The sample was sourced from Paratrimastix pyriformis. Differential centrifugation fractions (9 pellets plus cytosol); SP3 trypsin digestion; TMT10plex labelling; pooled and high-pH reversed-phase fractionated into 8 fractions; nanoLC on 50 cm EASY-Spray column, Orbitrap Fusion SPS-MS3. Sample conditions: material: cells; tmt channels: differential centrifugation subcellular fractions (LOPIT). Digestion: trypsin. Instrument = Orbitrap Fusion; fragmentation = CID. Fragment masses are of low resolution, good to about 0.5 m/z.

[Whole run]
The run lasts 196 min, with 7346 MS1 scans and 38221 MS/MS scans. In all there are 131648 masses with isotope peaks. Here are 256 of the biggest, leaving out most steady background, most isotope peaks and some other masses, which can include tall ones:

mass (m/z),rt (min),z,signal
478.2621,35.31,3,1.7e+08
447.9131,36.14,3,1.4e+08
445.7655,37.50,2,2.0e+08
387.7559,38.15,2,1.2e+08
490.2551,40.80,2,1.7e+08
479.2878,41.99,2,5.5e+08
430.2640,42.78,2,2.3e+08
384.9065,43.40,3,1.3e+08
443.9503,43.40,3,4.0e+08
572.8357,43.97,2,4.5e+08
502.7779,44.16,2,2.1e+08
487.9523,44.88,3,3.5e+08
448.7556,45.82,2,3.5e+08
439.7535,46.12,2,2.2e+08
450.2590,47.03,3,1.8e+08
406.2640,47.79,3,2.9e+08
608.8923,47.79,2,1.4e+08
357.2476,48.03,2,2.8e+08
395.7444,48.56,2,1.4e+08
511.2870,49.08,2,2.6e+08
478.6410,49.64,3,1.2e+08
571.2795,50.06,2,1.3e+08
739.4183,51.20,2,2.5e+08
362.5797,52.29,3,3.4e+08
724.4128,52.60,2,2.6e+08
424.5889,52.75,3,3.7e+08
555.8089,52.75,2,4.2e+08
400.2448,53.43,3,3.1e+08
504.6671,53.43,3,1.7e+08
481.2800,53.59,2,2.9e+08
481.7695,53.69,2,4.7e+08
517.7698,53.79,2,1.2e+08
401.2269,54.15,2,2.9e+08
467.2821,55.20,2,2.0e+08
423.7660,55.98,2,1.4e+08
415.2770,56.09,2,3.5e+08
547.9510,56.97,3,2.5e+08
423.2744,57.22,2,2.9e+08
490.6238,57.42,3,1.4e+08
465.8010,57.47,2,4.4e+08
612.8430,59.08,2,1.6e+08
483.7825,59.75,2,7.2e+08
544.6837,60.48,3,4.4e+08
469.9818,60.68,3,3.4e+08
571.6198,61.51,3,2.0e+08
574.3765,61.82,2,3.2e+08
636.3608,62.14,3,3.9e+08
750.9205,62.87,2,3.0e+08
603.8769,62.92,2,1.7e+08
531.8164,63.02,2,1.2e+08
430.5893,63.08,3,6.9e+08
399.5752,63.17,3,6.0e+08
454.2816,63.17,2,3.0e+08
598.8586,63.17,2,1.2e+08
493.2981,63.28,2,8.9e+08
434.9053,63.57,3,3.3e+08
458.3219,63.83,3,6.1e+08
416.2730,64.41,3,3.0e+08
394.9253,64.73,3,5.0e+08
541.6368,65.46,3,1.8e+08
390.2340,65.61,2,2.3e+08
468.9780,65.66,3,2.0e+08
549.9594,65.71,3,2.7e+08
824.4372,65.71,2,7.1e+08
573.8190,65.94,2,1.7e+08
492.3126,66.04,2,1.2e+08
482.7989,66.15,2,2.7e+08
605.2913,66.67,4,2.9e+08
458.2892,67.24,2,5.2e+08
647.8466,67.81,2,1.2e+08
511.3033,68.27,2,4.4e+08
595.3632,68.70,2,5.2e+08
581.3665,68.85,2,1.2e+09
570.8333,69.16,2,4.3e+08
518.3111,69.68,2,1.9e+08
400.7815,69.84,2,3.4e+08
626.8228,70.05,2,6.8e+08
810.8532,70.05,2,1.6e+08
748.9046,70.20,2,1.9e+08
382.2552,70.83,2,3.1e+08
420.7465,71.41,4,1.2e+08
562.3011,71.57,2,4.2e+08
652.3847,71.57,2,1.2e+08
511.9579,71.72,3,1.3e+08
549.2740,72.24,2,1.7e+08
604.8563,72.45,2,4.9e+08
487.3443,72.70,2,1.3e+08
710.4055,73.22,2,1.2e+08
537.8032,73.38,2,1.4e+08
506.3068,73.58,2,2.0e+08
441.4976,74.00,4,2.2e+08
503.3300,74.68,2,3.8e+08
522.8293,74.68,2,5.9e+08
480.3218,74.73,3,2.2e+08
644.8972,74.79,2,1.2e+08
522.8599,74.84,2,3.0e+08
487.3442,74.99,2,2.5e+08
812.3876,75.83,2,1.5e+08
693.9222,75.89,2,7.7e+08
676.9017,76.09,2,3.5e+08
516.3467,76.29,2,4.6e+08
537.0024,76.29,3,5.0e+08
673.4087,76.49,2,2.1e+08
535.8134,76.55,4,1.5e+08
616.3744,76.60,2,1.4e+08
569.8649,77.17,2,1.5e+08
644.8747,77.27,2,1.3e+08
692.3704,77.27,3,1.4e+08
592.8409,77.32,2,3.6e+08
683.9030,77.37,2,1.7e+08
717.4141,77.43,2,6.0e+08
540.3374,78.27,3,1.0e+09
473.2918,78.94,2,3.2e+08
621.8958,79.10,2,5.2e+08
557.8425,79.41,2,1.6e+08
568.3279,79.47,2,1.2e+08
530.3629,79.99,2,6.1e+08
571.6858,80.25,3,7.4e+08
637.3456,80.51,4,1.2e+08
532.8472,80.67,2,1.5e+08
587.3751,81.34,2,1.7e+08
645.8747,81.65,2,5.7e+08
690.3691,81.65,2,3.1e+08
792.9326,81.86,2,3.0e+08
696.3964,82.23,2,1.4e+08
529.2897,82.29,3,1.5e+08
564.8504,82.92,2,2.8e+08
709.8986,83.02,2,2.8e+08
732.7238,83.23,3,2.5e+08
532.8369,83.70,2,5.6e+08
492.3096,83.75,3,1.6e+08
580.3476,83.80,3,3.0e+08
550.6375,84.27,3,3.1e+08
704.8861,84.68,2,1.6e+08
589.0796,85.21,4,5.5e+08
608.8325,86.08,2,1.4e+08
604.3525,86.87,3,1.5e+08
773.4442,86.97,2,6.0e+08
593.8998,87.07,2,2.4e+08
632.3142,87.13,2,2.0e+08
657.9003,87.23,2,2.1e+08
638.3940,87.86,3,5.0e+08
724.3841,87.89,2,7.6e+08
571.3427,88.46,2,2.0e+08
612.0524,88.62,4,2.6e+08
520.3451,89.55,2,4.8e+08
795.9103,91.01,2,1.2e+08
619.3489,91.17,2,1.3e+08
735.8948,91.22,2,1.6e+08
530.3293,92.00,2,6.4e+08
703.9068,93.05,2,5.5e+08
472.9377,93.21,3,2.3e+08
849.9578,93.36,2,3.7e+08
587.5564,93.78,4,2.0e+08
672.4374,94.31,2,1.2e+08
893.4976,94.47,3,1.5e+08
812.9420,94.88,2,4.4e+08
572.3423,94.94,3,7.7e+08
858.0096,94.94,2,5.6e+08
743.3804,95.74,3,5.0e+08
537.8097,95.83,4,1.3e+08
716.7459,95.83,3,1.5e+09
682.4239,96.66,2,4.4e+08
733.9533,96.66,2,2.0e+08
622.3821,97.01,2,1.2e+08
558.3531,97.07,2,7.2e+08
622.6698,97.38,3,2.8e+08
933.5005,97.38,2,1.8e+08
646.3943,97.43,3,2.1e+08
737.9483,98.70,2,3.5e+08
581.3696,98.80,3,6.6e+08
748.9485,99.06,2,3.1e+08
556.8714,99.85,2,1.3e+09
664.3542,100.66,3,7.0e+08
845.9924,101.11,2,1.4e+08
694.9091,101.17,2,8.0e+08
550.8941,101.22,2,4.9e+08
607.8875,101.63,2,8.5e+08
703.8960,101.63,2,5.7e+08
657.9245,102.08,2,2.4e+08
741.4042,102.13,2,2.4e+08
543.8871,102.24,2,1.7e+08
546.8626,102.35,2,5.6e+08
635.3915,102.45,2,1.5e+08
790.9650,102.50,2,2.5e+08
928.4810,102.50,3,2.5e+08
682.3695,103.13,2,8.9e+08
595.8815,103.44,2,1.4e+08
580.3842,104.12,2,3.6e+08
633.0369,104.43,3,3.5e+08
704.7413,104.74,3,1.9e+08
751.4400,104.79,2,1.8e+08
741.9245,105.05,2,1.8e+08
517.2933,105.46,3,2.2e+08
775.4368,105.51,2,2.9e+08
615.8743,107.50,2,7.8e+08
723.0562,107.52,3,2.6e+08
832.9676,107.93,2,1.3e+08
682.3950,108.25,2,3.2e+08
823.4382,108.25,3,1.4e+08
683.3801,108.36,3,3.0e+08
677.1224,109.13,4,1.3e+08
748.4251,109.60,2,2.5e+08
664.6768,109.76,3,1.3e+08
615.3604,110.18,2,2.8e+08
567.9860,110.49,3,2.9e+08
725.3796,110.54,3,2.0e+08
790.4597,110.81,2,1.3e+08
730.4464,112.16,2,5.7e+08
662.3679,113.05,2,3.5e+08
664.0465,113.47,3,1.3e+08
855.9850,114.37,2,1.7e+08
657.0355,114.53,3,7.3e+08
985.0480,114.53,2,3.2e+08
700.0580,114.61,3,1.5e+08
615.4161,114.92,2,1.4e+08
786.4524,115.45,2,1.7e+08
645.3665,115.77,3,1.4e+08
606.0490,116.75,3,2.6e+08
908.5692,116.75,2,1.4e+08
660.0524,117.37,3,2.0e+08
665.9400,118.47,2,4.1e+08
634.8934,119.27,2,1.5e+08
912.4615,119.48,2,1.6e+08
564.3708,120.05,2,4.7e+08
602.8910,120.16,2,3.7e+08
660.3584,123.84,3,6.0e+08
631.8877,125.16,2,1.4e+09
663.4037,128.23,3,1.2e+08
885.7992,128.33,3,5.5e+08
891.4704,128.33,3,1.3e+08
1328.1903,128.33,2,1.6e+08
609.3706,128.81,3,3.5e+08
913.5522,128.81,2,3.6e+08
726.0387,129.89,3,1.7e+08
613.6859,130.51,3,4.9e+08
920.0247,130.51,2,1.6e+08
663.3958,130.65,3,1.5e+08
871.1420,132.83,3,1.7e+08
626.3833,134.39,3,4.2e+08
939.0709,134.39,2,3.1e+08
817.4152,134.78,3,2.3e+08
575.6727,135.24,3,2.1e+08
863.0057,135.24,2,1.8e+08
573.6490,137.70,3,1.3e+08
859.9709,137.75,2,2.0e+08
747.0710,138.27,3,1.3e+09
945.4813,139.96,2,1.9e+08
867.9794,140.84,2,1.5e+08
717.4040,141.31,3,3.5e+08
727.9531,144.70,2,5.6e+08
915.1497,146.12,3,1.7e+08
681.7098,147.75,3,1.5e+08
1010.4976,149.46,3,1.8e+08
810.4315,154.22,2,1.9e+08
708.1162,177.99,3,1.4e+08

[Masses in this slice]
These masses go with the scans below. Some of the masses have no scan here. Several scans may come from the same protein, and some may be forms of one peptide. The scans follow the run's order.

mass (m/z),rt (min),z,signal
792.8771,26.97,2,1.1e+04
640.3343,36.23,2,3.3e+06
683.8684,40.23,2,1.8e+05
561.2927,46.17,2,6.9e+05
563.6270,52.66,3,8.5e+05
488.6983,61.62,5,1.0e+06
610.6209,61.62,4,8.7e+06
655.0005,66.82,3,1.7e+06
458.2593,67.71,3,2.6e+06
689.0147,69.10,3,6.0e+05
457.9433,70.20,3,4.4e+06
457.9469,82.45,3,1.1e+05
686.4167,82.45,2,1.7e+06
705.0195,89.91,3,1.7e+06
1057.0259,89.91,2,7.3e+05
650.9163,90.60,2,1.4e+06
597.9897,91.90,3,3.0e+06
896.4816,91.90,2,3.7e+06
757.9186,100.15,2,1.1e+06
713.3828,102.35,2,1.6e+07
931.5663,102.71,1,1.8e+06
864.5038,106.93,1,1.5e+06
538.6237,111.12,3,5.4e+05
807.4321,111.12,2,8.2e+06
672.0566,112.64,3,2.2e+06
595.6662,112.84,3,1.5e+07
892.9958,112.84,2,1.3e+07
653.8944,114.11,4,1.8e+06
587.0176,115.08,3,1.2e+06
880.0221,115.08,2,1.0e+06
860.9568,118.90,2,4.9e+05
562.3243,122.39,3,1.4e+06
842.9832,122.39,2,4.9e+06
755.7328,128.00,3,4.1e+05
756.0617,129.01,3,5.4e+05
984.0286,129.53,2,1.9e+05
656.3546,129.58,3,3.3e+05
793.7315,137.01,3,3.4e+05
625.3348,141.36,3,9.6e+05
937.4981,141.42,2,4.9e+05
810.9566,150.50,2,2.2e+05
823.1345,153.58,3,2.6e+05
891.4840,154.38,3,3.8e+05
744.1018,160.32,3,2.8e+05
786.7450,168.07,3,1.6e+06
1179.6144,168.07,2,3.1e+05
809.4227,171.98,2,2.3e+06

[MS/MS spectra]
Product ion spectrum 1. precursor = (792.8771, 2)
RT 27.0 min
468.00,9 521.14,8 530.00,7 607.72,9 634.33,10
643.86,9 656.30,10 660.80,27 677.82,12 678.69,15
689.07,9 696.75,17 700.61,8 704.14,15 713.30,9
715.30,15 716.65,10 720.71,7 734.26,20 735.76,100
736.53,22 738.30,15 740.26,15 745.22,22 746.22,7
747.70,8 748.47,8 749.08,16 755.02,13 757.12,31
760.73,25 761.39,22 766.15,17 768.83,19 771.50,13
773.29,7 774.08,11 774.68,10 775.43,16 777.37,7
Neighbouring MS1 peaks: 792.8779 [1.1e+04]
Identified fragments: no ion series assigned
ID: unassigned

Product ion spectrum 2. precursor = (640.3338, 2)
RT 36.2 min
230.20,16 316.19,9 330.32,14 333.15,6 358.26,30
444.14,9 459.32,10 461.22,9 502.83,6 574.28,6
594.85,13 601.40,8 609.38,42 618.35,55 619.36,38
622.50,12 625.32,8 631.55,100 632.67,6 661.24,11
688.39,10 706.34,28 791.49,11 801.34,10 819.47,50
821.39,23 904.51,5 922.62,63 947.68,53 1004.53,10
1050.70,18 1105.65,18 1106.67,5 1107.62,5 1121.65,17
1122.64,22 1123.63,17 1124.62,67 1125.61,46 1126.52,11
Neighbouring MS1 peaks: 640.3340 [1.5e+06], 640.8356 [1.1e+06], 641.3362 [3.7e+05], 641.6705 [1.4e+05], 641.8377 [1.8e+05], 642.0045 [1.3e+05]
Identified fragments: 333.15 = y3+ | 461.22 = y4+ | 574.28 = y5+ | 821.39 = y7+ | 922.62 = y8+ | 358.26 = b1+ | 459.32 = b2+ | 706.34 = b4+ | 819.47 = b5+ | 947.68 = b6+ | 1004.53 = b7+ | 1105.65 = b8+ | 316.19 = y3-NH3+ | 904.51 = y8-H2O+ | 601.40 = b3-H2O+ | 688.39 = b4-H2O+ | 330.32 = a1+ | 791.49 = a5+ | 631.55 = prec-H2O++ | 1106.67 = b8+ 13C
ID: (tmt)-QTC(cam)SIQGTR
Match probability: 0.99

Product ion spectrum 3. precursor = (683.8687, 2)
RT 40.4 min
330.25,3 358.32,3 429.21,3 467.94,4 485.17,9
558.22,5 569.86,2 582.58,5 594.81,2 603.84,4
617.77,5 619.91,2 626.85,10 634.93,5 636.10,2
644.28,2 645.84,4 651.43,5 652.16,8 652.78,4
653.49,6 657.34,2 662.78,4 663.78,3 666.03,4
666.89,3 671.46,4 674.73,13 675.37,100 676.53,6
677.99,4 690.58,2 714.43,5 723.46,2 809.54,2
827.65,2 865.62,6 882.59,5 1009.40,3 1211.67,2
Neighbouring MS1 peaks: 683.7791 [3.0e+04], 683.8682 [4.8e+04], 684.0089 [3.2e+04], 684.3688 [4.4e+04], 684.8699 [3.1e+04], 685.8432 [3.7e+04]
Identified fragments: 485.17 = y5+ | 653.49 = y7+ | 809.54 = y8+ | 358.32 = b1+ | 429.21 = b2+ | 558.22 = b3+ | 714.43 = b4+ | 882.59 = b6+ | 865.62 = b6-NH3+ | 330.25 = a1+ | 674.73 = prec-H2O++
ID: (tmt)-QAERPAPPSAN
Match probability: 0.99

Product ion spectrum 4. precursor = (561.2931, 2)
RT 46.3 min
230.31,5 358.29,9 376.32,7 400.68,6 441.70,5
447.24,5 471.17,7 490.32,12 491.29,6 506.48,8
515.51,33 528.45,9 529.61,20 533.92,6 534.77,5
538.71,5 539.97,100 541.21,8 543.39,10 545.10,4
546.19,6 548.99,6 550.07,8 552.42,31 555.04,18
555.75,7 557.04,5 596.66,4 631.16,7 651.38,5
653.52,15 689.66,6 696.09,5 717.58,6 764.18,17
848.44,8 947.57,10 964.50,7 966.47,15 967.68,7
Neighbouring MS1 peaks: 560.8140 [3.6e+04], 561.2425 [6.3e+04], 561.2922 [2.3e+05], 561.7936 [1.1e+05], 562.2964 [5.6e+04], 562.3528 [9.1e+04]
Identified fragments: 651.38 = y5+ | 764.18 = y6+ | 358.29 = b1+ | 471.17 = b2+ | 848.44 = b5+ | 947.57 = b6+ | 552.42 = prec-H2O++
ID: (tmt)-QLC(cam)GC(cam)VR
Match probability: 0.80

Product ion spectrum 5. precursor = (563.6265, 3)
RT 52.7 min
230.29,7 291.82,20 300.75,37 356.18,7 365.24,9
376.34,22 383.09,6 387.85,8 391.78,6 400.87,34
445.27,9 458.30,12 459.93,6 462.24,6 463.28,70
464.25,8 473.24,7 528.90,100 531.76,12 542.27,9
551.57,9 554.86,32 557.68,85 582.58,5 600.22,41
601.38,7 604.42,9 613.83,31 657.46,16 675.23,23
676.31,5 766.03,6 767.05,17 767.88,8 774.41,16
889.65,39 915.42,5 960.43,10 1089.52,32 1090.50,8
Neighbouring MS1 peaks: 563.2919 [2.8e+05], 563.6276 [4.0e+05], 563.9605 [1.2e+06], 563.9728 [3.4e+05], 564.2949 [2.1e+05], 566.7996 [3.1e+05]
Identified fragments: 376.34 = y1+ | 463.28 = y2+ | 300.75 = y3++ | 365.24 = y4++ | 915.42 = y6+ | 458.30 = y6++ | 604.42 = b3+ | 675.23 = b4+ | 774.41 = b5+ | 387.85 = b5++ | 889.65 = b6+ | 960.43 = b7+ | 1089.52 = b8+ | 613.83 = b9++ | 391.78 = y5-H2O++ | 462.24 = a2+ | 400.87 = y5++ or y9+++ | 445.27 = b6++ or y2-H2O+ | 600.22 = y3+ or y9++ | 557.68 = prec-H2O+++ | 464.25 = y2+ 13C | 676.31 = b4+ 13C | 1090.50 = b8+ 13C
ID: (tmt)-EMNAVDAEHSK(tmt)
Match probability: 0.99

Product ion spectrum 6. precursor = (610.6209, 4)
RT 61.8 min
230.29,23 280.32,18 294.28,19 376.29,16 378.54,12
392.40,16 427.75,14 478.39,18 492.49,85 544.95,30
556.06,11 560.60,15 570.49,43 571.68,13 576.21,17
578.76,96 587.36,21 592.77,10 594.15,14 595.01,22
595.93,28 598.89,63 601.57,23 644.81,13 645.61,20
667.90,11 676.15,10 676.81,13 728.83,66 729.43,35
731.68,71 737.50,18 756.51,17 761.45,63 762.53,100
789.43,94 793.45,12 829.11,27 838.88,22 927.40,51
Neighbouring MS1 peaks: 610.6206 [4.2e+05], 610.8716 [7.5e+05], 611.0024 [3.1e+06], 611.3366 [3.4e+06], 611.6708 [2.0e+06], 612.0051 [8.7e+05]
Identified fragments: 376.29 = y1+ | 731.68 = y4+ | 544.95 = y5++ | 644.81 = y7++ | 728.83 = y9++ | 793.45 = y10++ | 829.11 = y11++ | 927.40 = y13++ | 587.36 = b1+ | 294.28 = b1++ | 392.40 = b3++ | 427.75 = b4++ | 492.49 = b5++ | 676.81 = b9++ | 570.49 = b10+++
ID: (tmt)-K(tmt)PVAEPAAEK(tmt)PEEK(tmt)
Match probability: 0.99

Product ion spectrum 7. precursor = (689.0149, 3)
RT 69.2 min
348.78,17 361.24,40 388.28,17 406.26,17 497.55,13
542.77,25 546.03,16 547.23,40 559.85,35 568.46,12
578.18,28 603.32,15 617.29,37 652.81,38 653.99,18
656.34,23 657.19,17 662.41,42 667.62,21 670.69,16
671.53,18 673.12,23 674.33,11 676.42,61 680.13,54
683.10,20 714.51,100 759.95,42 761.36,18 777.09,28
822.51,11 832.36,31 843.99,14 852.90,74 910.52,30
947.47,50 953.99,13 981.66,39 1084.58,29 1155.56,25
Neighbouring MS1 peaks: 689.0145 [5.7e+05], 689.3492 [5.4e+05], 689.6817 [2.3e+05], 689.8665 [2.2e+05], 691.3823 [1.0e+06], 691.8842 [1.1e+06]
Identified fragments: 361.24 = y2+ | 547.23 = y4+ | 662.41 = y5+ | 761.36 = y6+ | 832.36 = y7+ | 947.47 = y8+ | 1084.58 = y9+ | 542.77 = y9++ | 1155.56 = y10+ | 676.42 = y12++ | 388.28 = b2+ | 714.51 = b5+ | 910.52 = b7+ | 981.66 = b8+ | 559.85 = b9++ | 617.29 = b10++ | 652.81 = b11++ | 759.95 = b13++ | 852.90 = b15++ | 568.46 = b4-H2O+ | 843.99 = b15-H2O++ | 683.10 = prec-H2O+++
ID: (tmt)-SAPTQPVAHDAVDGEWR
Match probability: 0.99

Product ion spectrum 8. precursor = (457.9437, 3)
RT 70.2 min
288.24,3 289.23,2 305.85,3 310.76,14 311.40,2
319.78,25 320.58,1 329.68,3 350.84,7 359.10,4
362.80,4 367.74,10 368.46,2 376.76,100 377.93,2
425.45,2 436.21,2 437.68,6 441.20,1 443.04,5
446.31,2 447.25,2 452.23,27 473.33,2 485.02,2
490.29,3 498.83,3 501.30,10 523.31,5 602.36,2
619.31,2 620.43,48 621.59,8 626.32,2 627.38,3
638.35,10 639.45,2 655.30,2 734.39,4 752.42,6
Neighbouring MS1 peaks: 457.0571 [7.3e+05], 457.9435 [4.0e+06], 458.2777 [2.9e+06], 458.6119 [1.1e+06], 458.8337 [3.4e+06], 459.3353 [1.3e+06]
Identified fragments: 523.31 = y2+ | 620.43 = y3+ | 436.21 = y5++ | 501.30 = b3+ | 638.35 = b4+ | 319.78 = b4++ | 752.42 = b5+ | 376.76 = b5++ | 425.45 = b6++ | 498.83 = b7++ | 310.76 = y3++ or b4-H2O++ | 367.74 = y4++ or b5-H2O++ | 452.23 = prec-H2O+++ | 621.59 = y3+ 13C | 639.45 = b4+ 13C
ID: (tmt)-TGLHNPFK(tmt)
Match probability: 0.99

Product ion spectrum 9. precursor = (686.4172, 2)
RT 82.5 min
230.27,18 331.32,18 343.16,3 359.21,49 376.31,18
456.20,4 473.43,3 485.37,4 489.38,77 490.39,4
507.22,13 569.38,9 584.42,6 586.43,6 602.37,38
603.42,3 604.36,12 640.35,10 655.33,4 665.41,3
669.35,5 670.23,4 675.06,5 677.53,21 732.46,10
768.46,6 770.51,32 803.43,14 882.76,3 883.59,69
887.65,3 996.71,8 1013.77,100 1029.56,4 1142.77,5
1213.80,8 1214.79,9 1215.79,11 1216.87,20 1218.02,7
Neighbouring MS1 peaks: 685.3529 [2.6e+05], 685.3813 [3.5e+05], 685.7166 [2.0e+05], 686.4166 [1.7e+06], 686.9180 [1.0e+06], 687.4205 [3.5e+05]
Identified fragments: 376.31 = y1+ | 602.37 = y3+ | 359.21 = y4++ | 887.65 = y6+ | 1029.56 = y8+ | 343.16 = b1+ | 485.37 = b3+ | 655.33 = b5+ | 770.51 = b6+ | 996.71 = b8+ | 677.53 = prec-H2O++ | 603.42 = y3+ 13C
ID: (tmt)-LAAVADPEK(tmt)
Match probability: 0.98

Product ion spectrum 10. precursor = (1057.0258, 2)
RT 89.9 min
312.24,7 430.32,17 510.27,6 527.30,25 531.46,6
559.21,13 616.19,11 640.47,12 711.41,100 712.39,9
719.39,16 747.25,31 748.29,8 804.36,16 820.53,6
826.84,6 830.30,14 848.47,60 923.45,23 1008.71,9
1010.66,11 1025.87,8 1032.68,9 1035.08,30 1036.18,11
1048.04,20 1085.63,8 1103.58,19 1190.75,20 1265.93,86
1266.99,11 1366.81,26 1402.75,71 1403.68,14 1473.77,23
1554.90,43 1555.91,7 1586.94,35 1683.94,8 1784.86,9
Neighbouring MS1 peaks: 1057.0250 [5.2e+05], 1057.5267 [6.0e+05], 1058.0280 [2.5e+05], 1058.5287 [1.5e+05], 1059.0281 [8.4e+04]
Identified fragments: 527.30 = y5+ | 640.47 = y6+ | 711.41 = y7+ | 923.45 = y9+ | 1010.66 = y10+ | 1265.93 = y13+ | 1366.81 = y14+ | 1554.90 = y16+ | 559.21 = b3+ | 616.19 = b4+ | 747.25 = b5+ | 848.47 = b6+ | 1032.68 = b8+ | 1103.58 = b9+ | 1190.75 = b10+ | 1402.75 = b12+ | 1473.77 = b13+ | 1586.94 = b14+ | 1784.86 = b16+ | 312.24 = y3-NH3+ | 510.27 = y5-NH3+ | 830.30 = b6-H2O+ | 1085.63 = b9-H2O+ | 531.46 = a3+ | 719.39 = a5+ | 820.53 = a6+ | 430.32 = y4+ or b2+ | 1048.04 = prec-H2O++ | 712.39 = y7+ 13C | 748.29 = b5+ 13C | 1266.99 = y13+ 13C | 1403.68 = b12+ 13C | 1555.91 = y16+ 13C
ID: (tmt)-AEEGMTPSASPDALPTPGR
Match probability: 0.99

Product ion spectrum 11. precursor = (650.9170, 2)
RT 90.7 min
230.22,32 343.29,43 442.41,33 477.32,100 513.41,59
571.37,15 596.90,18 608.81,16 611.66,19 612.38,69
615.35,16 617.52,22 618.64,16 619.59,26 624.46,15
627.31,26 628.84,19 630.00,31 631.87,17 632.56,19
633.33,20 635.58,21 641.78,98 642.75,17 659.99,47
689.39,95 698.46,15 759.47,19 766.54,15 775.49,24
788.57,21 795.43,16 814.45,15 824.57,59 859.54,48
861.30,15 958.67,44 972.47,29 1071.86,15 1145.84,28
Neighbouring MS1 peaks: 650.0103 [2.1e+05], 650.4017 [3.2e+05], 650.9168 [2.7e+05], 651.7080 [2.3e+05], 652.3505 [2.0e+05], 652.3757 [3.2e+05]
Identified fragments: 477.32 = y2+ | 689.39 = y4+ | 788.57 = y5+ | 859.54 = y6+ | 958.67 = y7+ | 343.29 = b1+ | 442.41 = b2+ | 513.41 = b3+ | 612.38 = b4+ | 824.57 = b6+ | 641.78 = prec-H2O++
ID: (tmt)-LVAVPDTK(tmt)
Match probability: 0.99

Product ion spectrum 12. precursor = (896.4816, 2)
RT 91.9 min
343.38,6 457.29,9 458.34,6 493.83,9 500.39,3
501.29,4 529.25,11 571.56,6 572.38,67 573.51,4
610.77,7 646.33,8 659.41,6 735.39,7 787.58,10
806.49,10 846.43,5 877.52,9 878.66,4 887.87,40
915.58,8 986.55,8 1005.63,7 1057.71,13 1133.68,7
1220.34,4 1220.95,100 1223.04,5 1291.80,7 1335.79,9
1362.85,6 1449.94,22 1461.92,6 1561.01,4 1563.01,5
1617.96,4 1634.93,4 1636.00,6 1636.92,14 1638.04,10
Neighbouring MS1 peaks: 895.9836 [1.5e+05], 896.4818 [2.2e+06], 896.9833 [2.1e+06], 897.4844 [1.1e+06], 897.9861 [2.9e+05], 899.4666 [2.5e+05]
Identified fragments: 501.29 = y5+ | 735.39 = y7+ | 806.49 = y8+ | 877.52 = y9+ | 1005.63 = y10+ | 1133.68 = y11+ | 1220.95 = y12+ | 1335.79 = y13+ | 1449.94 = y14+ | 343.38 = b1+ | 457.29 = b2+ | 659.41 = b4+ | 787.58 = b5+ | 915.58 = b6+ | 986.55 = b7+ | 1057.71 = b8+ | 1291.80 = b10+ | 1362.85 = b11+ | 1461.92 = b12+ | 1561.01 = b13+ | 1617.96 = b14+ | 572.38 = y6+ or b3+ | 887.87 = prec-H2O++ | 878.66 = y9+ 13C
ID: (tmt)-LNDSQQAAYAAVVGR
Match probability: 0.99

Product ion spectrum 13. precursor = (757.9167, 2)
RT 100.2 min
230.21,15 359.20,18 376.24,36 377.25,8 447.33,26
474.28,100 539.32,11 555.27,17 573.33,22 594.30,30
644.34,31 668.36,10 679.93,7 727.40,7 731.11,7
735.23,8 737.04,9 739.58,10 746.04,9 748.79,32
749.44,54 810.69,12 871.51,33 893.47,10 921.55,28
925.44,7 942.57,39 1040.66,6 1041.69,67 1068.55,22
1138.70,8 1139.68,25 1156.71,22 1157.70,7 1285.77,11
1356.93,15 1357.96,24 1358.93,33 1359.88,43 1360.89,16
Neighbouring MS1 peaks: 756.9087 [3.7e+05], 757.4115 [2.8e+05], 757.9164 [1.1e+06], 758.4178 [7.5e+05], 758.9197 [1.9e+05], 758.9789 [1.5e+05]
Identified fragments: 376.24 = y1+ | 447.33 = y2+ | 594.30 = y3+ | 871.51 = y5+ | 942.57 = y6+ | 1041.69 = y7+ | 1156.71 = y8+ | 359.20 = b1+ | 474.28 = b2+ | 573.33 = b3+ | 644.34 = b4+ | 921.55 = b6+ | 1068.55 = b7+ | 1139.68 = b8+ | 925.44 = y6-NH3+ | 1138.70 = y8-H2O+ | 555.27 = b3-H2O+ | 893.47 = a6+ | 1040.66 = a7+ | 748.79 = prec-H2O++ | 377.25 = y1+ 13C | 1157.70 = y8+ 13C
ID: (tmt)-EDVANYFAK(tmt)
Match probability: 0.99

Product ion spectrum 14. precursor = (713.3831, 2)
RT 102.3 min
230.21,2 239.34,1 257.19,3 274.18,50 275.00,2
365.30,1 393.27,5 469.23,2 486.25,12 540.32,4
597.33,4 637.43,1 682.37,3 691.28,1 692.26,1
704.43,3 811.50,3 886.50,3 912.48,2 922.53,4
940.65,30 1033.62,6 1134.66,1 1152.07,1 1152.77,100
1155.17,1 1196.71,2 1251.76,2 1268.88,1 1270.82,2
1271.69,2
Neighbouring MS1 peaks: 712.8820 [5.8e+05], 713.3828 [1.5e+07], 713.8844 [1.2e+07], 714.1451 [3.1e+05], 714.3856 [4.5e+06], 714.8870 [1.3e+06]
Identified fragments: 274.18 = y2+ | 486.25 = y4+ | 886.50 = y8+ | 1033.62 = y9+ | 393.27 = b1+ | 540.32 = b2+ | 940.65 = b6+ | 1152.77 = b8+ | 1251.76 = b9+ | 257.19 = y2-NH3+ | 469.23 = y4-NH3+ | 922.53 = b6-H2O+ | 1134.66 = b8-H2O+ | 365.30 = a1+ | 682.37 = a4+ | 704.43 = prec-H2O++
ID: (tmt)-YFGLTEPDVR
Match probability: 0.99

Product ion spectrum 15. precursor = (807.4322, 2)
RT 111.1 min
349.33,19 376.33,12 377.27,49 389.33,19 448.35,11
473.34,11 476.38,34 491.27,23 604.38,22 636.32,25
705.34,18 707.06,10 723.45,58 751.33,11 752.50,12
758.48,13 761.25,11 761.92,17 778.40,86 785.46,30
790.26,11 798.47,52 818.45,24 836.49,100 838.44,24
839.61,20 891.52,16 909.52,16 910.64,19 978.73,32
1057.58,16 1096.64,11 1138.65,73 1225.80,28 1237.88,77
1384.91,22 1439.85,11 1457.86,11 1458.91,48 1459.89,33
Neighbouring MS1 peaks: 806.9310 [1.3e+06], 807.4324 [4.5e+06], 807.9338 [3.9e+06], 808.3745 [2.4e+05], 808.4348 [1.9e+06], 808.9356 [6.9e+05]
Identified fragments: 389.33 = y3+ | 778.40 = y6+ | 891.52 = y7+ | 978.73 = y8+ | 1138.65 = y9+ | 1237.88 = y10+ | 377.27 = b1+ | 476.38 = b2+ | 636.32 = b3+ | 723.45 = b4+ | 836.49 = b5+ | 1096.64 = b7+ | 1225.80 = b8+ | 1439.85 = b10+ | 705.34 = b4-H2O+ | 818.45 = b5-H2O+ | 349.33 = a1+ | 448.35 = a2+ | 798.47 = prec-H2O++
ID: (tmt)-FVC(cam)SIPYETIR
Match probability: 0.99

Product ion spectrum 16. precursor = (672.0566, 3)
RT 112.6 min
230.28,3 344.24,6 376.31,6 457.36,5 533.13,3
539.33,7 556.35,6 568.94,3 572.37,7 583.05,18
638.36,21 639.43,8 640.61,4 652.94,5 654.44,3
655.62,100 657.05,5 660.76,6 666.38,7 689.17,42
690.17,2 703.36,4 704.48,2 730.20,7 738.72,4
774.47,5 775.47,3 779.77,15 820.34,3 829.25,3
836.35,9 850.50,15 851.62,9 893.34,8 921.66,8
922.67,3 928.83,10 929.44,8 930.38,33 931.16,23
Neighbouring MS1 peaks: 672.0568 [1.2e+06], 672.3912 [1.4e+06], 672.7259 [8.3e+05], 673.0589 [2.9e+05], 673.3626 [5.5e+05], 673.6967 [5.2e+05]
Identified fragments: 376.31 = y1+ | 638.36 = y3+ | 850.50 = y5+ | 779.77 = y11++ | 836.35 = y12++ | 344.24 = b1+ | 457.36 = b2+ | 556.35 = b3+ | 703.36 = b4+ | 774.47 = b5+ | 921.66 = b6+ | 583.05 = b8++ | 689.17 = b10++ | 639.43 = y3+ 13C | 704.48 = b4+ 13C | 775.47 = b5+ 13C | 851.62 = y5+ 13C | 922.67 = b6+ 13C
ID: (tmt)-NIVFAFSRPDVYK(tmt)
Match probability: 0.99

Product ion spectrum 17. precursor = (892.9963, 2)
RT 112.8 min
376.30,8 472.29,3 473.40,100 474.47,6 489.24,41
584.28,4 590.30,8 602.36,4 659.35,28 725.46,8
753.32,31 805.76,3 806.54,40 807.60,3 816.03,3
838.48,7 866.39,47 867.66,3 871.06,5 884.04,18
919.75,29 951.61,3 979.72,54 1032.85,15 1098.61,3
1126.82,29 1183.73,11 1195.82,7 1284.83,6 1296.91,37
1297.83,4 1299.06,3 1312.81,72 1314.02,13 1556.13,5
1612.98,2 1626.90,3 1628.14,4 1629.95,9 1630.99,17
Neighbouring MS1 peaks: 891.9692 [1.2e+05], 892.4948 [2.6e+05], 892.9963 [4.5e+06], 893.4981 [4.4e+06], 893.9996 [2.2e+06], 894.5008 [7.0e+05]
Identified fragments: 376.30 = y1+ | 473.40 = y2+ | 602.36 = y3+ | 659.35 = y4+ | 806.54 = y5+ | 919.75 = y6+ | 1032.85 = y7+ | 1195.82 = y8+ | 1296.91 = y9+ | 489.24 = b3+ | 590.30 = b4+ | 753.32 = b5+ | 866.39 = b6+ | 979.72 = b7+ | 1126.82 = b8+ | 1183.73 = b9+ | 1312.81 = b10+ | 472.29 = b3-NH3+ | 725.46 = a5+ | 838.48 = a6+ | 951.61 = a7+ | 1098.61 = a8+ | 1284.83 = a10+ | 884.04 = prec-H2O++ | 474.47 = y2+ 13C | 807.60 = y5+ 13C | 1297.83 = y9+ 13C
ID: (tmt)-GSDTYIIFGEPK(tmt)
Match probability: 0.99

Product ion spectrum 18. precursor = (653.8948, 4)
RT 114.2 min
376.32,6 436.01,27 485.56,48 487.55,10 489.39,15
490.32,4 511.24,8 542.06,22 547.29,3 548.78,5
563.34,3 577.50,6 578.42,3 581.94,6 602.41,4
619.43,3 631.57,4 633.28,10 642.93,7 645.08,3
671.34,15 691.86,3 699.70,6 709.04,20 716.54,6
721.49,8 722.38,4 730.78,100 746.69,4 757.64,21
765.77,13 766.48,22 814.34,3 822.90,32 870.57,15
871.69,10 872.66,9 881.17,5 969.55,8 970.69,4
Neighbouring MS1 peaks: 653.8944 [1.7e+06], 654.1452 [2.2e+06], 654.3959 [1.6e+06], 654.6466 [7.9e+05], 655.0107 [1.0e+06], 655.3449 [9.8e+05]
Identified fragments: 376.32 = y1+ | 489.39 = y2+ | 602.41 = y3+ | 716.54 = y4+ | 631.57 = y9++ | 730.78 = y11++ | 487.55 = y11+++ | 765.77 = y12++ | 822.90 = y13++ | 547.29 = b3+ | 870.57 = b6+ | 436.01 = b6++ | 969.55 = b7+ | 485.56 = b7++ | 542.06 = b8++ | 633.28 = b16+++ | 671.34 = b17+++ | 709.04 = b18+++ | 721.49 = y11-H2O++ | 490.32 = y2+ 13C | 871.69 = b6+ 13C | 970.69 = b7+ 13C
ID: (tmt)-DTTPLLVLAPTHTAVHNILK(tmt)
Match probability: 0.99

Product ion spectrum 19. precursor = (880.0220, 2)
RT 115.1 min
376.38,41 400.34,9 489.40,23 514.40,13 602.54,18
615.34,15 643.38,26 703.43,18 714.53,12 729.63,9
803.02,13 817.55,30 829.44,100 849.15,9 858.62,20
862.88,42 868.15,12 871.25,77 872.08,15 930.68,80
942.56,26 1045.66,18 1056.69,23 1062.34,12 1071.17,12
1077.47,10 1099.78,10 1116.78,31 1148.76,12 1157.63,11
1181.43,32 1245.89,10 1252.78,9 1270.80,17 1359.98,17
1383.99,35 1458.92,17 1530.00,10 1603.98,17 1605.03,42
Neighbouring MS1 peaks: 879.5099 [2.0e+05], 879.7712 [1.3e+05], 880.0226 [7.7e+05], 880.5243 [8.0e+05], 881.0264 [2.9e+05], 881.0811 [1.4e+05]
Identified fragments: 376.38 = y1+ | 489.40 = y2+ | 602.54 = y3+ | 703.43 = y4+ | 817.55 = y5+ | 930.68 = y6+ | 1045.66 = y7+ | 1116.78 = y8+ | 1245.89 = y9+ | 1359.98 = y10+ | 400.34 = b2+ | 514.40 = b3+ | 643.38 = b4+ | 714.53 = b5+ | 829.44 = b6+ | 942.56 = b7+ | 1056.69 = b8+ | 1157.63 = b9+ | 1270.80 = b10+ | 1383.99 = b11+ | 1099.78 = y8-NH3+ | 1252.78 = b10-H2O+ | 615.34 = a4+ | 871.25 = prec-H2O++
ID: (tmt)-GLNEADINTLIK(tmt)
Match probability: 0.99

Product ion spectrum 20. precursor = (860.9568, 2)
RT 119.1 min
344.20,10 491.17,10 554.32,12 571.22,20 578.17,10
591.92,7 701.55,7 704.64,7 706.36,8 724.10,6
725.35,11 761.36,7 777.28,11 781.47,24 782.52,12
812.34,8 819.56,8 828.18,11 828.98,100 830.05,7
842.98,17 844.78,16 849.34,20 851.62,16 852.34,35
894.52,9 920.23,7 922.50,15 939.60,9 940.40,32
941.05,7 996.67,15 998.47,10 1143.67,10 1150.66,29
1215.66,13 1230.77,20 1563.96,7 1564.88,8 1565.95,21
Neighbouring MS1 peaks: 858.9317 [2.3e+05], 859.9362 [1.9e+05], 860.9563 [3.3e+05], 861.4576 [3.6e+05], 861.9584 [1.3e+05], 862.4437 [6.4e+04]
Identified fragments: 571.22 = y5+ | 781.47 = y7+ | 939.60 = y9+ | 996.67 = y10+ | 1143.67 = y11+ | 1230.77 = y12+ | 344.20 = b1+ | 491.17 = b2+ | 578.17 = b3+ | 725.35 = b4+ | 940.40 = b7+ | 1150.66 = b9+ | 554.32 = y5-NH3+ | 922.50 = b7-H2O+ or y9-NH3+
ID: (tmt)-NFSFGSAPLPPAMR
Match probability: 0.99

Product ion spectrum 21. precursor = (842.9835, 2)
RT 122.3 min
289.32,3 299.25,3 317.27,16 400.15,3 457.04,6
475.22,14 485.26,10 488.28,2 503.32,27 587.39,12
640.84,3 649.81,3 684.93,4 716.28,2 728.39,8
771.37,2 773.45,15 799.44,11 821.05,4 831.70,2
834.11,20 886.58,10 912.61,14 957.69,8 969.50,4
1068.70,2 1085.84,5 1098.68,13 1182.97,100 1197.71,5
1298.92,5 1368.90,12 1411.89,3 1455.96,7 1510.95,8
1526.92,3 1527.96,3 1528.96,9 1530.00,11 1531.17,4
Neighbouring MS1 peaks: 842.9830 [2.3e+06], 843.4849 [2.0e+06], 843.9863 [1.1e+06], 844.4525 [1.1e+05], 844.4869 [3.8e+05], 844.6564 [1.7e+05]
Identified fragments: 488.28 = y4+ | 587.39 = y5+ | 773.45 = y7+ | 886.58 = y8+ | 957.69 = y9+ | 1085.84 = y10+ | 1182.97 = y11+ | 1368.90 = y12+ | 684.93 = y12++ | 317.27 = b1+ | 503.32 = b2+ | 728.39 = b4+ | 799.44 = b5+ | 912.61 = b6+ | 969.50 = b7+ | 1098.68 = b8+ | 1197.71 = b9+ | 1298.92 = b10+ | 1411.89 = b11+ | 1510.95 = b12+ | 1068.70 = y10-NH3+ | 485.26 = b2-H2O+ | 289.32 = a1+ | 475.22 = a2+ | 771.37 = a5+ | 834.11 = prec-H2O++
ID: (tmt)-SWPQALGEVTIVR
Match probability: 0.99

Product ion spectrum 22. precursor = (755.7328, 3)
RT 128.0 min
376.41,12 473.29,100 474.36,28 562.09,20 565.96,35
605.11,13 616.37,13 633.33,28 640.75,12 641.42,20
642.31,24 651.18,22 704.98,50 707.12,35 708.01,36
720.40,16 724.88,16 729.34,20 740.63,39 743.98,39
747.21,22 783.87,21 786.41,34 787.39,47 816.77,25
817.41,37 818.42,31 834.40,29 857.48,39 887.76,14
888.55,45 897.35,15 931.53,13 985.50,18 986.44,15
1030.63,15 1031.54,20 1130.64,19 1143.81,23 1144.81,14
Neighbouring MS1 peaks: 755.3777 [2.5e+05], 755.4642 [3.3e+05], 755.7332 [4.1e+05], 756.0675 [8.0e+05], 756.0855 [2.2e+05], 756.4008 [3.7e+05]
Identified fragments: 473.29 = y2+ | 633.33 = y3+ | 720.40 = y4+ | 834.40 = y5+ | 787.39 = b5+ | 1031.54 = b7+ | 1130.64 = b8+ | 565.96 = b8++ | 816.77 = b13++ | 897.35 = b14++ | 616.37 = b9++ or y3-NH3+ | 474.36 = y2+ 13C
ID: (tmt)-ADELEPFVTSLNSC(cam)PK(tmt)
Match probability: 0.99

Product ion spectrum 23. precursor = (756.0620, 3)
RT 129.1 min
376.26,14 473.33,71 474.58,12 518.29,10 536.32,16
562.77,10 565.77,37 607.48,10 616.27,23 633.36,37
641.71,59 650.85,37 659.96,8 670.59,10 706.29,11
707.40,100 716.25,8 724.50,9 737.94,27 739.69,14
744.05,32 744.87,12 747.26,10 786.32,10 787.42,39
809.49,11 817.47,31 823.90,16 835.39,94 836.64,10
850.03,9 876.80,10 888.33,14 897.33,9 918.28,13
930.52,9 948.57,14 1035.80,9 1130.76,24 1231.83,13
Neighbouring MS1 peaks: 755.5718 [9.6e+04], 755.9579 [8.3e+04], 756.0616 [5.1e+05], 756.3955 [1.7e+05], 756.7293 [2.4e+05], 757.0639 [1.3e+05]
Compared with scan 22, the neutral mass is about 0.99 Da heavier. Recurring here: scan 22's b5+, b8++, b14++, y2+ and y3+.
Identified fragments: 376.26 = y1+ | 473.33 = y2+ | 633.36 = y3+ | 835.39 = y5+ | 948.57 = y6+ | 518.29 = y7++ | 787.42 = b5+ | 565.77 = b8++ | 659.96 = b10++ | 716.25 = b11++ | 817.47 = b13++ | 897.33 = b14++ | 930.52 = y6-H2O+ | 607.48 = b9-H2O++ | 650.85 = b10-H2O++ | 707.40 = b11-H2O++ | 616.27 = b9++ or y3-NH3+
ID: (tmt)-ADELEPFVTSLN(deam)SC(cam)PK(tmt)
Match probability: 0.98

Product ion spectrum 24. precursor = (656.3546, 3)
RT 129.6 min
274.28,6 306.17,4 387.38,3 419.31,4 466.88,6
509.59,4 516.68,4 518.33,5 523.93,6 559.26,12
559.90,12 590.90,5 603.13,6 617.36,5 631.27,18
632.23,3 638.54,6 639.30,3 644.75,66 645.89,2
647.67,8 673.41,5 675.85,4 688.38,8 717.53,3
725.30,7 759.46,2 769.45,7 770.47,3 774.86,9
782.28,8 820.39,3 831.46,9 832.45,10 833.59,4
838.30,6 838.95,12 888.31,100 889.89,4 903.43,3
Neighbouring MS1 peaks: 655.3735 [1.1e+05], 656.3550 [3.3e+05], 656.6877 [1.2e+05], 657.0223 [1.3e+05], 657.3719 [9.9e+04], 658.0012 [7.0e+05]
Identified fragments: 306.17 = y2+ | 419.31 = y3+ | 518.33 = y4+ | 617.36 = y5+ | 688.38 = y6+ | 759.46 = y7+ | 523.93 = y10++ | 673.41 = b5+ | 820.39 = b6+ | 675.85 = b12++ | 774.86 = b14++ | 831.46 = b15++ | 903.43 = b7-H2O+ | 631.27 = b11-H2O++ | 888.31 = b16-H2O++
ID: (tmt)-ADGTVFTEGTAAVVLMR
Match probability: 0.90

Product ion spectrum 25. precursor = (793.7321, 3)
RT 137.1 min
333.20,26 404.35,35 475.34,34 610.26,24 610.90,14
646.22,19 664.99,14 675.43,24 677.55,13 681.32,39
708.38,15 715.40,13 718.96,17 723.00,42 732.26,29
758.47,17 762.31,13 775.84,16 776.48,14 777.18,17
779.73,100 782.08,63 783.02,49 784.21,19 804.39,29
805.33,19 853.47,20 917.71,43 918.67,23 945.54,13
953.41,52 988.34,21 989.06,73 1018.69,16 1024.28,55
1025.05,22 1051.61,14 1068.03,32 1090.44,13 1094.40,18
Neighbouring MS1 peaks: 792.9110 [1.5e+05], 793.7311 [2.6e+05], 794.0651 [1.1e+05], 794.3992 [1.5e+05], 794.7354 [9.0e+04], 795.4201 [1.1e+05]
Identified fragments: 333.20 = y3+ | 404.35 = y4+ | 475.34 = y5+ | 675.43 = y7+ | 804.39 = y8+ | 1018.69 = y10+ | 664.99 = y14++ | 1051.61 = b7+ | 646.22 = b10++ | 681.32 = b11++ | 732.26 = b12++ | 953.41 = b16++ | 1024.28 = b18++ | 723.00 = b12-H2O++ | 779.73 = b13-H2O++ | 1094.40 = b20-H2O++ | 917.71 = b15++ or y9+ | 805.33 = y8+ 13C
ID: (tmt)-WAFSSENPAAATLEEAAASAR
Match probability: 0.90

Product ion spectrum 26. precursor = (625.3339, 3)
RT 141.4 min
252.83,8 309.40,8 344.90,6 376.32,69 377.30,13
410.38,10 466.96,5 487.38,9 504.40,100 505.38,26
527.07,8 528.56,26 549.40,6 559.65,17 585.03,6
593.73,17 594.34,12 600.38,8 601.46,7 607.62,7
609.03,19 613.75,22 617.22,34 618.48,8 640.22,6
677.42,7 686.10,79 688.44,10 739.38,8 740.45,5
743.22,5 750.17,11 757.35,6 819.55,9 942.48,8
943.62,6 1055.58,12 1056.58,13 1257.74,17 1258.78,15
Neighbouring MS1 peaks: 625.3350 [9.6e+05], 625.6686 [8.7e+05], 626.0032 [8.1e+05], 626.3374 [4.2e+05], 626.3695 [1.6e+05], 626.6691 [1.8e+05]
Identified fragments: 376.32 = y1+ | 504.40 = y2+ | 252.83 = y2++ | 309.40 = y3++ | 688.44 = y4+ | 344.90 = y4++ | 819.55 = y5+ | 410.38 = y5++ | 466.96 = y6++ | 559.65 = y8++ | 609.03 = y9++ | 757.35 = b7+ | 942.48 = b9+ | 1055.58 = b10+ | 528.56 = b10++ | 593.73 = b11++ | 1257.74 = b12+ | 686.10 = b13++ | 750.17 = b14++ | 487.38 = y2-NH3+ | 640.22 = b6-H2O+ | 739.38 = b7-H2O+ | 585.03 = b11-H2O++ | 377.30 = y1+ 13C | 505.38 = y2+ 13C | 943.62 = b9+ 13C | 1258.78 = b12+ 13C
ID: ENEGDLVNAIMALQK(tmt)
Match probability: 0.99

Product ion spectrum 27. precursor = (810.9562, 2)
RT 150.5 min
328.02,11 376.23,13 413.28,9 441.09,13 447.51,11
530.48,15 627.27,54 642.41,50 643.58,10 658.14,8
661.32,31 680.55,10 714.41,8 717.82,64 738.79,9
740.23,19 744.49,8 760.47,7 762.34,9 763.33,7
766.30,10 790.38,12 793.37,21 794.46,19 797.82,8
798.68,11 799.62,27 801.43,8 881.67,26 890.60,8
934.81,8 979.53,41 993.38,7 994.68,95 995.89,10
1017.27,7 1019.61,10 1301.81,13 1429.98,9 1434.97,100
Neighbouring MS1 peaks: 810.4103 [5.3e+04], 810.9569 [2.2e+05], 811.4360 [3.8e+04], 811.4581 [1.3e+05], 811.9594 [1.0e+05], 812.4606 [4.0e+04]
Identified fragments: 530.48 = y5+ | 627.27 = y6+ | 740.23 = y7+ | 979.53 = y10+ | 642.41 = b4+ | 881.67 = b7+ | 994.68 = b8+ | 1434.97 = b12+ | 413.28 = b2-NH3+ | 643.58 = b4+ 13C
ID: (tmt)-AELVPAALPDDLPA
Match probability: 0.90

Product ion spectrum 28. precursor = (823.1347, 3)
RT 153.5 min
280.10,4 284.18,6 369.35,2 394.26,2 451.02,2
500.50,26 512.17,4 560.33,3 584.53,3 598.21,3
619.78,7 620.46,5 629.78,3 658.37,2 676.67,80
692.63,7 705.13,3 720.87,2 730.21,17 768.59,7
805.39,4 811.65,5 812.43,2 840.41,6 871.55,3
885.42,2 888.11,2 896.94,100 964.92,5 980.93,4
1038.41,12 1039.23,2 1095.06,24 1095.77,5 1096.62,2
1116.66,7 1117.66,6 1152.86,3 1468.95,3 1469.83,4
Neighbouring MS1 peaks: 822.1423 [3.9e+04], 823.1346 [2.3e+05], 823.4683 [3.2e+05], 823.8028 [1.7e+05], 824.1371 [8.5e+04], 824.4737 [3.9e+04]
Identified fragments: 280.10 = y2+ | 1116.66 = y10+ | 1468.95 = y14+ | 451.02 = b4++ | 500.50 = b5++ | 584.53 = b7++ | 840.41 = b12++ | 896.94 = b13++ | 980.93 = b15++ | 1038.41 = b16++ | 1095.06 = b17++ | 676.67 = b9++ or y6+ | 1117.66 = y10+ 13C
ID: (tmt)-K(tmt)AELVPAALPDDLPADINF
Match probability: 0.99

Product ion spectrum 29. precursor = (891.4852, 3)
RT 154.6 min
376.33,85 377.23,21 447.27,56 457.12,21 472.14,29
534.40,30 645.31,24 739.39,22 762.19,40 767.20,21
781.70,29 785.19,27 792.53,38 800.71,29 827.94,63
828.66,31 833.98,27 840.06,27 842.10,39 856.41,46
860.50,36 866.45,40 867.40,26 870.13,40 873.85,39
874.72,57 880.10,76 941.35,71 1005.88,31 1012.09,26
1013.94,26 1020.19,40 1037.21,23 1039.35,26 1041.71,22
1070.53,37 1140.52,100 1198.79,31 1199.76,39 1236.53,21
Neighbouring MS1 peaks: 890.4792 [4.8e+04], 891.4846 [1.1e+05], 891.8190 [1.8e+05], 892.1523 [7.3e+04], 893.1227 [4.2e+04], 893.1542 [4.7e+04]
Identified fragments: 376.33 = y1+ | 447.27 = y2+ | 534.40 = y3+ | 792.53 = y5+ | 472.14 = b3+ | 767.20 = b6+ | 866.45 = b7+ | 1198.79 = b10+ | 762.19 = b13++ | 827.94 = b14++ | 941.35 = b16++ | 1005.88 = b17++ | 645.31 = y4-H2O+ | 739.39 = a6+ | 1070.53 = b9+ or b18++ | 377.23 = y1+ 13C | 867.40 = b7+ 13C
ID: (tmt)-QGGPPTVFGQPVEMLLEESAK(tmt)
Match probability: 0.99

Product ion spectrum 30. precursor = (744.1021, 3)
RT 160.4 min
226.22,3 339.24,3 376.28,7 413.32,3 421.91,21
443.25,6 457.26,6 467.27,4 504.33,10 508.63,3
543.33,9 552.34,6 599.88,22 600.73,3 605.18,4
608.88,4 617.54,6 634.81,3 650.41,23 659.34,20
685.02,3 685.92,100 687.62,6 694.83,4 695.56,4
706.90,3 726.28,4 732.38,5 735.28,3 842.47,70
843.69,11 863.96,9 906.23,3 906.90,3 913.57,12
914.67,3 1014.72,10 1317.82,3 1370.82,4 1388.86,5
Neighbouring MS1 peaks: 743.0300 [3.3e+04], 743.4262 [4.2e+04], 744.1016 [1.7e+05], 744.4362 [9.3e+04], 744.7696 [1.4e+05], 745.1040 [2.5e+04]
Identified fragments: 376.28 = y1+ | 504.33 = y2+ | 617.54 = y3+ | 842.47 = y5+ | 421.91 = y5++ | 913.57 = y6+ | 457.26 = y6++ | 1014.72 = y7+ | 552.34 = b9++ | 608.88 = b10++ | 1317.82 = b11+ | 659.34 = b11++ | 1388.86 = b12+ | 694.83 = b12++ | 863.96 = b15++ | 906.23 = y15-H2O++ | 543.33 = b9-H2O++ | 599.88 = b10-H2O++ | 650.41 = b11-H2O++ | 1370.82 = b12-H2O+ | 685.92 = b12-H2O++ | 914.67 = y6+ 13C
ID: (tmt)-ATLADALMSLTAPQLQK(tmt)
Match probability: 0.90

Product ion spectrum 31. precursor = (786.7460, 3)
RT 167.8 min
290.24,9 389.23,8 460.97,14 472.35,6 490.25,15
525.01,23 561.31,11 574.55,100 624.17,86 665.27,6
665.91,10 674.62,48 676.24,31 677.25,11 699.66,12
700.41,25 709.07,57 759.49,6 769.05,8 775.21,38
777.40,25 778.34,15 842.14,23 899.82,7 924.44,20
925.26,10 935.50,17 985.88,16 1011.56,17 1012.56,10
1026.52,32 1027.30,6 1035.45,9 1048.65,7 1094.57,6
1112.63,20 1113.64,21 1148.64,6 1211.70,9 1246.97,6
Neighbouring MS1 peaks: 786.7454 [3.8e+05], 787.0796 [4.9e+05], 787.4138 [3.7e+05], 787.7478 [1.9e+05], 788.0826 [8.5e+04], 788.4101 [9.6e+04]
Identified fragments: 290.24 = y2+ | 389.23 = y3+ | 490.25 = y4+ | 561.31 = y5+ | 676.24 = y6+ | 777.40 = y7+ | 924.44 = y8+ | 1011.56 = y9+ | 1112.63 = y10+ | 1211.70 = y11+ | 460.97 = b6++ | 1048.65 = b7+ | 525.01 = b7++ | 574.55 = b8++ | 624.17 = b9++ | 674.62 = b10++ | 985.88 = b16++ | 1035.45 = b17++ | 759.49 = y7-H2O+ | 1094.57 = y10-H2O+ | 665.27 = b10-H2O++ | 709.07 = b11-H2O++ | 1026.52 = b17-H2O++ | 842.14 = b13++ or y15++ | 677.25 = y6+ 13C | 778.34 = y7+ 13C | 925.26 = y8+ 13C | 1012.56 = y9+ 13C
ID: (tmt)-EIFGPFQVVTSFTDATVDR
Match probability: 0.99

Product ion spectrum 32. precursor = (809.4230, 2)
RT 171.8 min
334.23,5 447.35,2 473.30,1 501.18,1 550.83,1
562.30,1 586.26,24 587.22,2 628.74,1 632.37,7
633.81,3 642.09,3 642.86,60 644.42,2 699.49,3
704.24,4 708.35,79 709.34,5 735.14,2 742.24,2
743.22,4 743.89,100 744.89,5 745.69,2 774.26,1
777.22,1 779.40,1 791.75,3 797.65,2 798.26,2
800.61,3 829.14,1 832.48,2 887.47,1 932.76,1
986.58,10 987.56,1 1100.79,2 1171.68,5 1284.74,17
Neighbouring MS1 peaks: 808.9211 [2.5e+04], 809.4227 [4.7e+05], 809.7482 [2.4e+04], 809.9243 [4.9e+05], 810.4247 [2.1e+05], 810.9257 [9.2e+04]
Identified fragments: 334.23 = y3+ | 447.35 = y4+ | 632.37 = y6+ | 473.30 = b2+ | 887.47 = b6+ | 986.58 = b7+ | 1100.79 = b8+ | 1171.68 = b9+ | 1284.74 = b10+ | 800.61 = prec-H2O++ | 987.56 = b7+ 13C
ID: (tmt)-ENEGDLVNAIMAL
Match probability: 0.90

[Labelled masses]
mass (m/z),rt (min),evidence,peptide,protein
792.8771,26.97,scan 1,unknown,-
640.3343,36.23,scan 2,(tmt)-QTC(cam)SIQGTR,FYR N-terminal domain-containing protein (A0ABQ8U5L4)
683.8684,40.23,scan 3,(tmt)-QAERPAPPSAN,DNA2/NAM7 helicase helicase domain-containing protein (A0ABQ8UPK2)
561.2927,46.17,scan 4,(tmt)-QLC(cam)GC(cam)VR (uncertain),"Phthiocerol synthesis polyketide synthase type I PpsE (A0ABQ8ULC0), if the peptide is right"
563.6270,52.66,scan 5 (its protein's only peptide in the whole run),(tmt)-EMNAVDAEHSK(tmt),A-factor-processing enzyme (A0ABQ8ULK8) (rests on one peptide)
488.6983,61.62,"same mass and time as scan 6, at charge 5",(tmt)-K(tmt)PVAEPAAEK(tmt)PEEK(tmt),Nascent polypeptide-associated complex subunit alpha (A0ABQ8UHE0)
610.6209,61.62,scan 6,(tmt)-K(tmt)PVAEPAAEK(tmt)PEEK(tmt),Nascent polypeptide-associated complex subunit alpha (A0ABQ8UHE0)
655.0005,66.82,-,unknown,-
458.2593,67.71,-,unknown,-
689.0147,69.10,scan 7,(tmt)-SAPTQPVAHDAVDGEWR,Uncharacterized protein (A0ABQ8U8H8)
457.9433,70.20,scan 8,(tmt)-TGLHNPFK(tmt),Delta-1-pyrroline-5-carboxylate dehydrogenase 12A1 (A0ABQ8UDH5)
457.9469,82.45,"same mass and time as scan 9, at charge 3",(tmt)-LAAVADPEK(tmt),FYR N-terminal domain-containing protein (A0ABQ8U5L4)
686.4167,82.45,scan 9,(tmt)-LAAVADPEK(tmt),FYR N-terminal domain-containing protein (A0ABQ8U5L4)
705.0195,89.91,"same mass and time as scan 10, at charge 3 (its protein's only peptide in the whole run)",(tmt)-AEEGMTPSASPDALPTPGR,EamA family transporter (A0ABQ8UUF6) (rests on one peptide)
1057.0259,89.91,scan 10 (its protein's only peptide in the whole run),(tmt)-AEEGMTPSASPDALPTPGR,EamA family transporter (A0ABQ8UUF6) (rests on one peptide)
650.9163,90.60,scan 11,(tmt)-LVAVPDTK(tmt),Phthiocerol synthesis polyketide synthase type I PpsE (A0ABQ8ULC0)
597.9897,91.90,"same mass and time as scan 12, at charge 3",(tmt)-LNDSQQAAYAAVVGR,DNA2/NAM7 helicase helicase domain-containing protein (A0ABQ8UPK2)
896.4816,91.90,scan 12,(tmt)-LNDSQQAAYAAVVGR,DNA2/NAM7 helicase helicase domain-containing protein (A0ABQ8UPK2)
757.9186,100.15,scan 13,(tmt)-EDVANYFAK(tmt),Delta-1-pyrroline-5-carboxylate dehydrogenase 12A1 (A0ABQ8UDH5)
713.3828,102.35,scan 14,(tmt)-YFGLTEPDVR,FYR N-terminal domain-containing protein (A0ABQ8U5L4)
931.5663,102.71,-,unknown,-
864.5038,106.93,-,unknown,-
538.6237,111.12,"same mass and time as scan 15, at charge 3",(tmt)-FVC(cam)SIPYETIR,DNA2/NAM7 helicase helicase domain-containing protein (A0ABQ8UPK2)
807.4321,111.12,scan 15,(tmt)-FVC(cam)SIPYETIR,DNA2/NAM7 helicase helicase domain-containing protein (A0ABQ8UPK2)
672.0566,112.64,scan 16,(tmt)-NIVFAFSRPDVYK(tmt),Nascent polypeptide-associated complex subunit alpha (A0ABQ8UHE0)
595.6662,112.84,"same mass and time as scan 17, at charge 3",(tmt)-GSDTYIIFGEPK(tmt),Nascent polypeptide-associated complex subunit alpha (A0ABQ8UHE0)
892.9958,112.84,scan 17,(tmt)-GSDTYIIFGEPK(tmt),Nascent polypeptide-associated complex subunit alpha (A0ABQ8UHE0)
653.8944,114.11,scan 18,(tmt)-DTTPLLVLAPTHTAVHNILK(tmt),DNA2/NAM7 helicase helicase domain-containing protein (A0ABQ8UPK2)
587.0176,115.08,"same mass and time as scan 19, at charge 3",(tmt)-GLNEADINTLIK(tmt),Nascent polypeptide-associated complex subunit alpha (A0ABQ8UHE0)
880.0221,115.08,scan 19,(tmt)-GLNEADINTLIK(tmt),Nascent polypeptide-associated complex subunit alpha (A0ABQ8UHE0)
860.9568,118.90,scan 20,(tmt)-NFSFGSAPLPPAMR,Phthiocerol synthesis polyketide synthase type I PpsE (A0ABQ8ULC0)
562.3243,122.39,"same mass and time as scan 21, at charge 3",(tmt)-SWPQALGEVTIVR,Delta-1-pyrroline-5-carboxylate dehydrogenase 12A1 (A0ABQ8UDH5)
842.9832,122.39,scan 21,(tmt)-SWPQALGEVTIVR,Delta-1-pyrroline-5-carboxylate dehydrogenase 12A1 (A0ABQ8UDH5)
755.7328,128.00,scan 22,(tmt)-ADELEPFVTSLNSC(cam)PK(tmt),Delta-1-pyrroline-5-carboxylate dehydrogenase 12A1 (A0ABQ8UDH5)
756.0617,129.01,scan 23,(tmt)-ADELEPFVTSLN(deam)SC(cam)PK(tmt),Delta-1-pyrroline-5-carboxylate dehydrogenase 12A1 (A0ABQ8UDH5)
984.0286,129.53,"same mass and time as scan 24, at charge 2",(tmt)-ADGTVFTEGTAAVVLMR,Phthiocerol synthesis polyketide synthase type I PpsE (A0ABQ8ULC0)
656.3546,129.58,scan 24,(tmt)-ADGTVFTEGTAAVVLMR,Phthiocerol synthesis polyketide synthase type I PpsE (A0ABQ8ULC0)
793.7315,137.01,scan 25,(tmt)-WAFSSENPAAATLEEAAASAR,Phthiocerol synthesis polyketide synthase type I PpsE (A0ABQ8ULC0)
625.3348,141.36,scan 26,ENEGDLVNAIMALQK(tmt),Nascent polypeptide-associated complex subunit alpha (A0ABQ8UHE0)
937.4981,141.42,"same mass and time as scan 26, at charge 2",ENEGDLVNAIMALQK(tmt),Nascent polypeptide-associated complex subunit alpha (A0ABQ8UHE0)
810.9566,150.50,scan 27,(tmt)-AELVPAALPDDLPA,FYR N-terminal domain-containing protein (A0ABQ8U5L4)
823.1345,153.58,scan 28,(tmt)-K(tmt)AELVPAALPDDLPADINF,FYR N-terminal domain-containing protein (A0ABQ8U5L4)
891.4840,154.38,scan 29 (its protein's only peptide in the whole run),(tmt)-QGGPPTVFGQPVEMLLEESAK(tmt),Iq calmodulin-binding motif family protein (A0ABQ8UXF1) (rests on one peptide)
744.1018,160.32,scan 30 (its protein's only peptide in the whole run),(tmt)-ATLADALMSLTAPQLQK(tmt),PPM-type phosphatase domain-containing protein (A0ABQ8UBI3) (rests on one peptide)
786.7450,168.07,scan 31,(tmt)-EIFGPFQVVTSFTDATVDR,Delta-1-pyrroline-5-carboxylate dehydrogenase 12A1 (A0ABQ8UDH5)
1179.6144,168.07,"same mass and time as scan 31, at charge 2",(tmt)-EIFGPFQVVTSFTDATVDR,Delta-1-pyrroline-5-carboxylate dehydrogenase 12A1 (A0ABQ8UDH5)
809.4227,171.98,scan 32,(tmt)-ENEGDLVNAIMAL,Nascent polypeptide-associated complex subunit alpha (A0ABQ8UHE0)

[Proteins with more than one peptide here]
- Scans 2, 9, 14, 27 and 28: 5 peptides of FYR N-terminal domain-containing protein (PAPYR_10610, A0ABQ8U5L4). These scans cover residues 69-77, 121-139 and 238-256 of its 283 residues.
- Scans 3, 12, 15 and 18: 4 peptides of DNA2/NAM7 helicase helicase domain-containing protein (PAPYR_4794, A0ABQ8UPK2). These scans cover residues 135-145, 262-272, 350-364 and 398-417 of its 426 residues.
- Scans 6, 16, 17, 19, 26 and 32: 6 peptides of Nascent polypeptide-associated complex subunit alpha (PAPYR_5623, A0ABQ8UHE0). These scans cover residues 6-19, 88-100, 103-114, 173-184 and 199-213 of its 213 residues.
- Scans 8, 13, 21, 22, 23 and 31: 5 peptides of Delta-1-pyrroline-5-carboxylate dehydrogenase 12A1 (PAPYR_7217, A0ABQ8UDH5). These scans cover residues 79-102, 124-132, 141-153 and 432-450 of its 547 residues.
- Scans 11, 20, 24 and 25: 4 peptides of Phthiocerol synthesis polyketide synthase type I PpsE (PAPYR_3712, A0ABQ8ULC0). These scans cover residues 56-69, 107-114, 740-756 and 2435-2455 of its 2519 residues. Scan 4 may belong here too.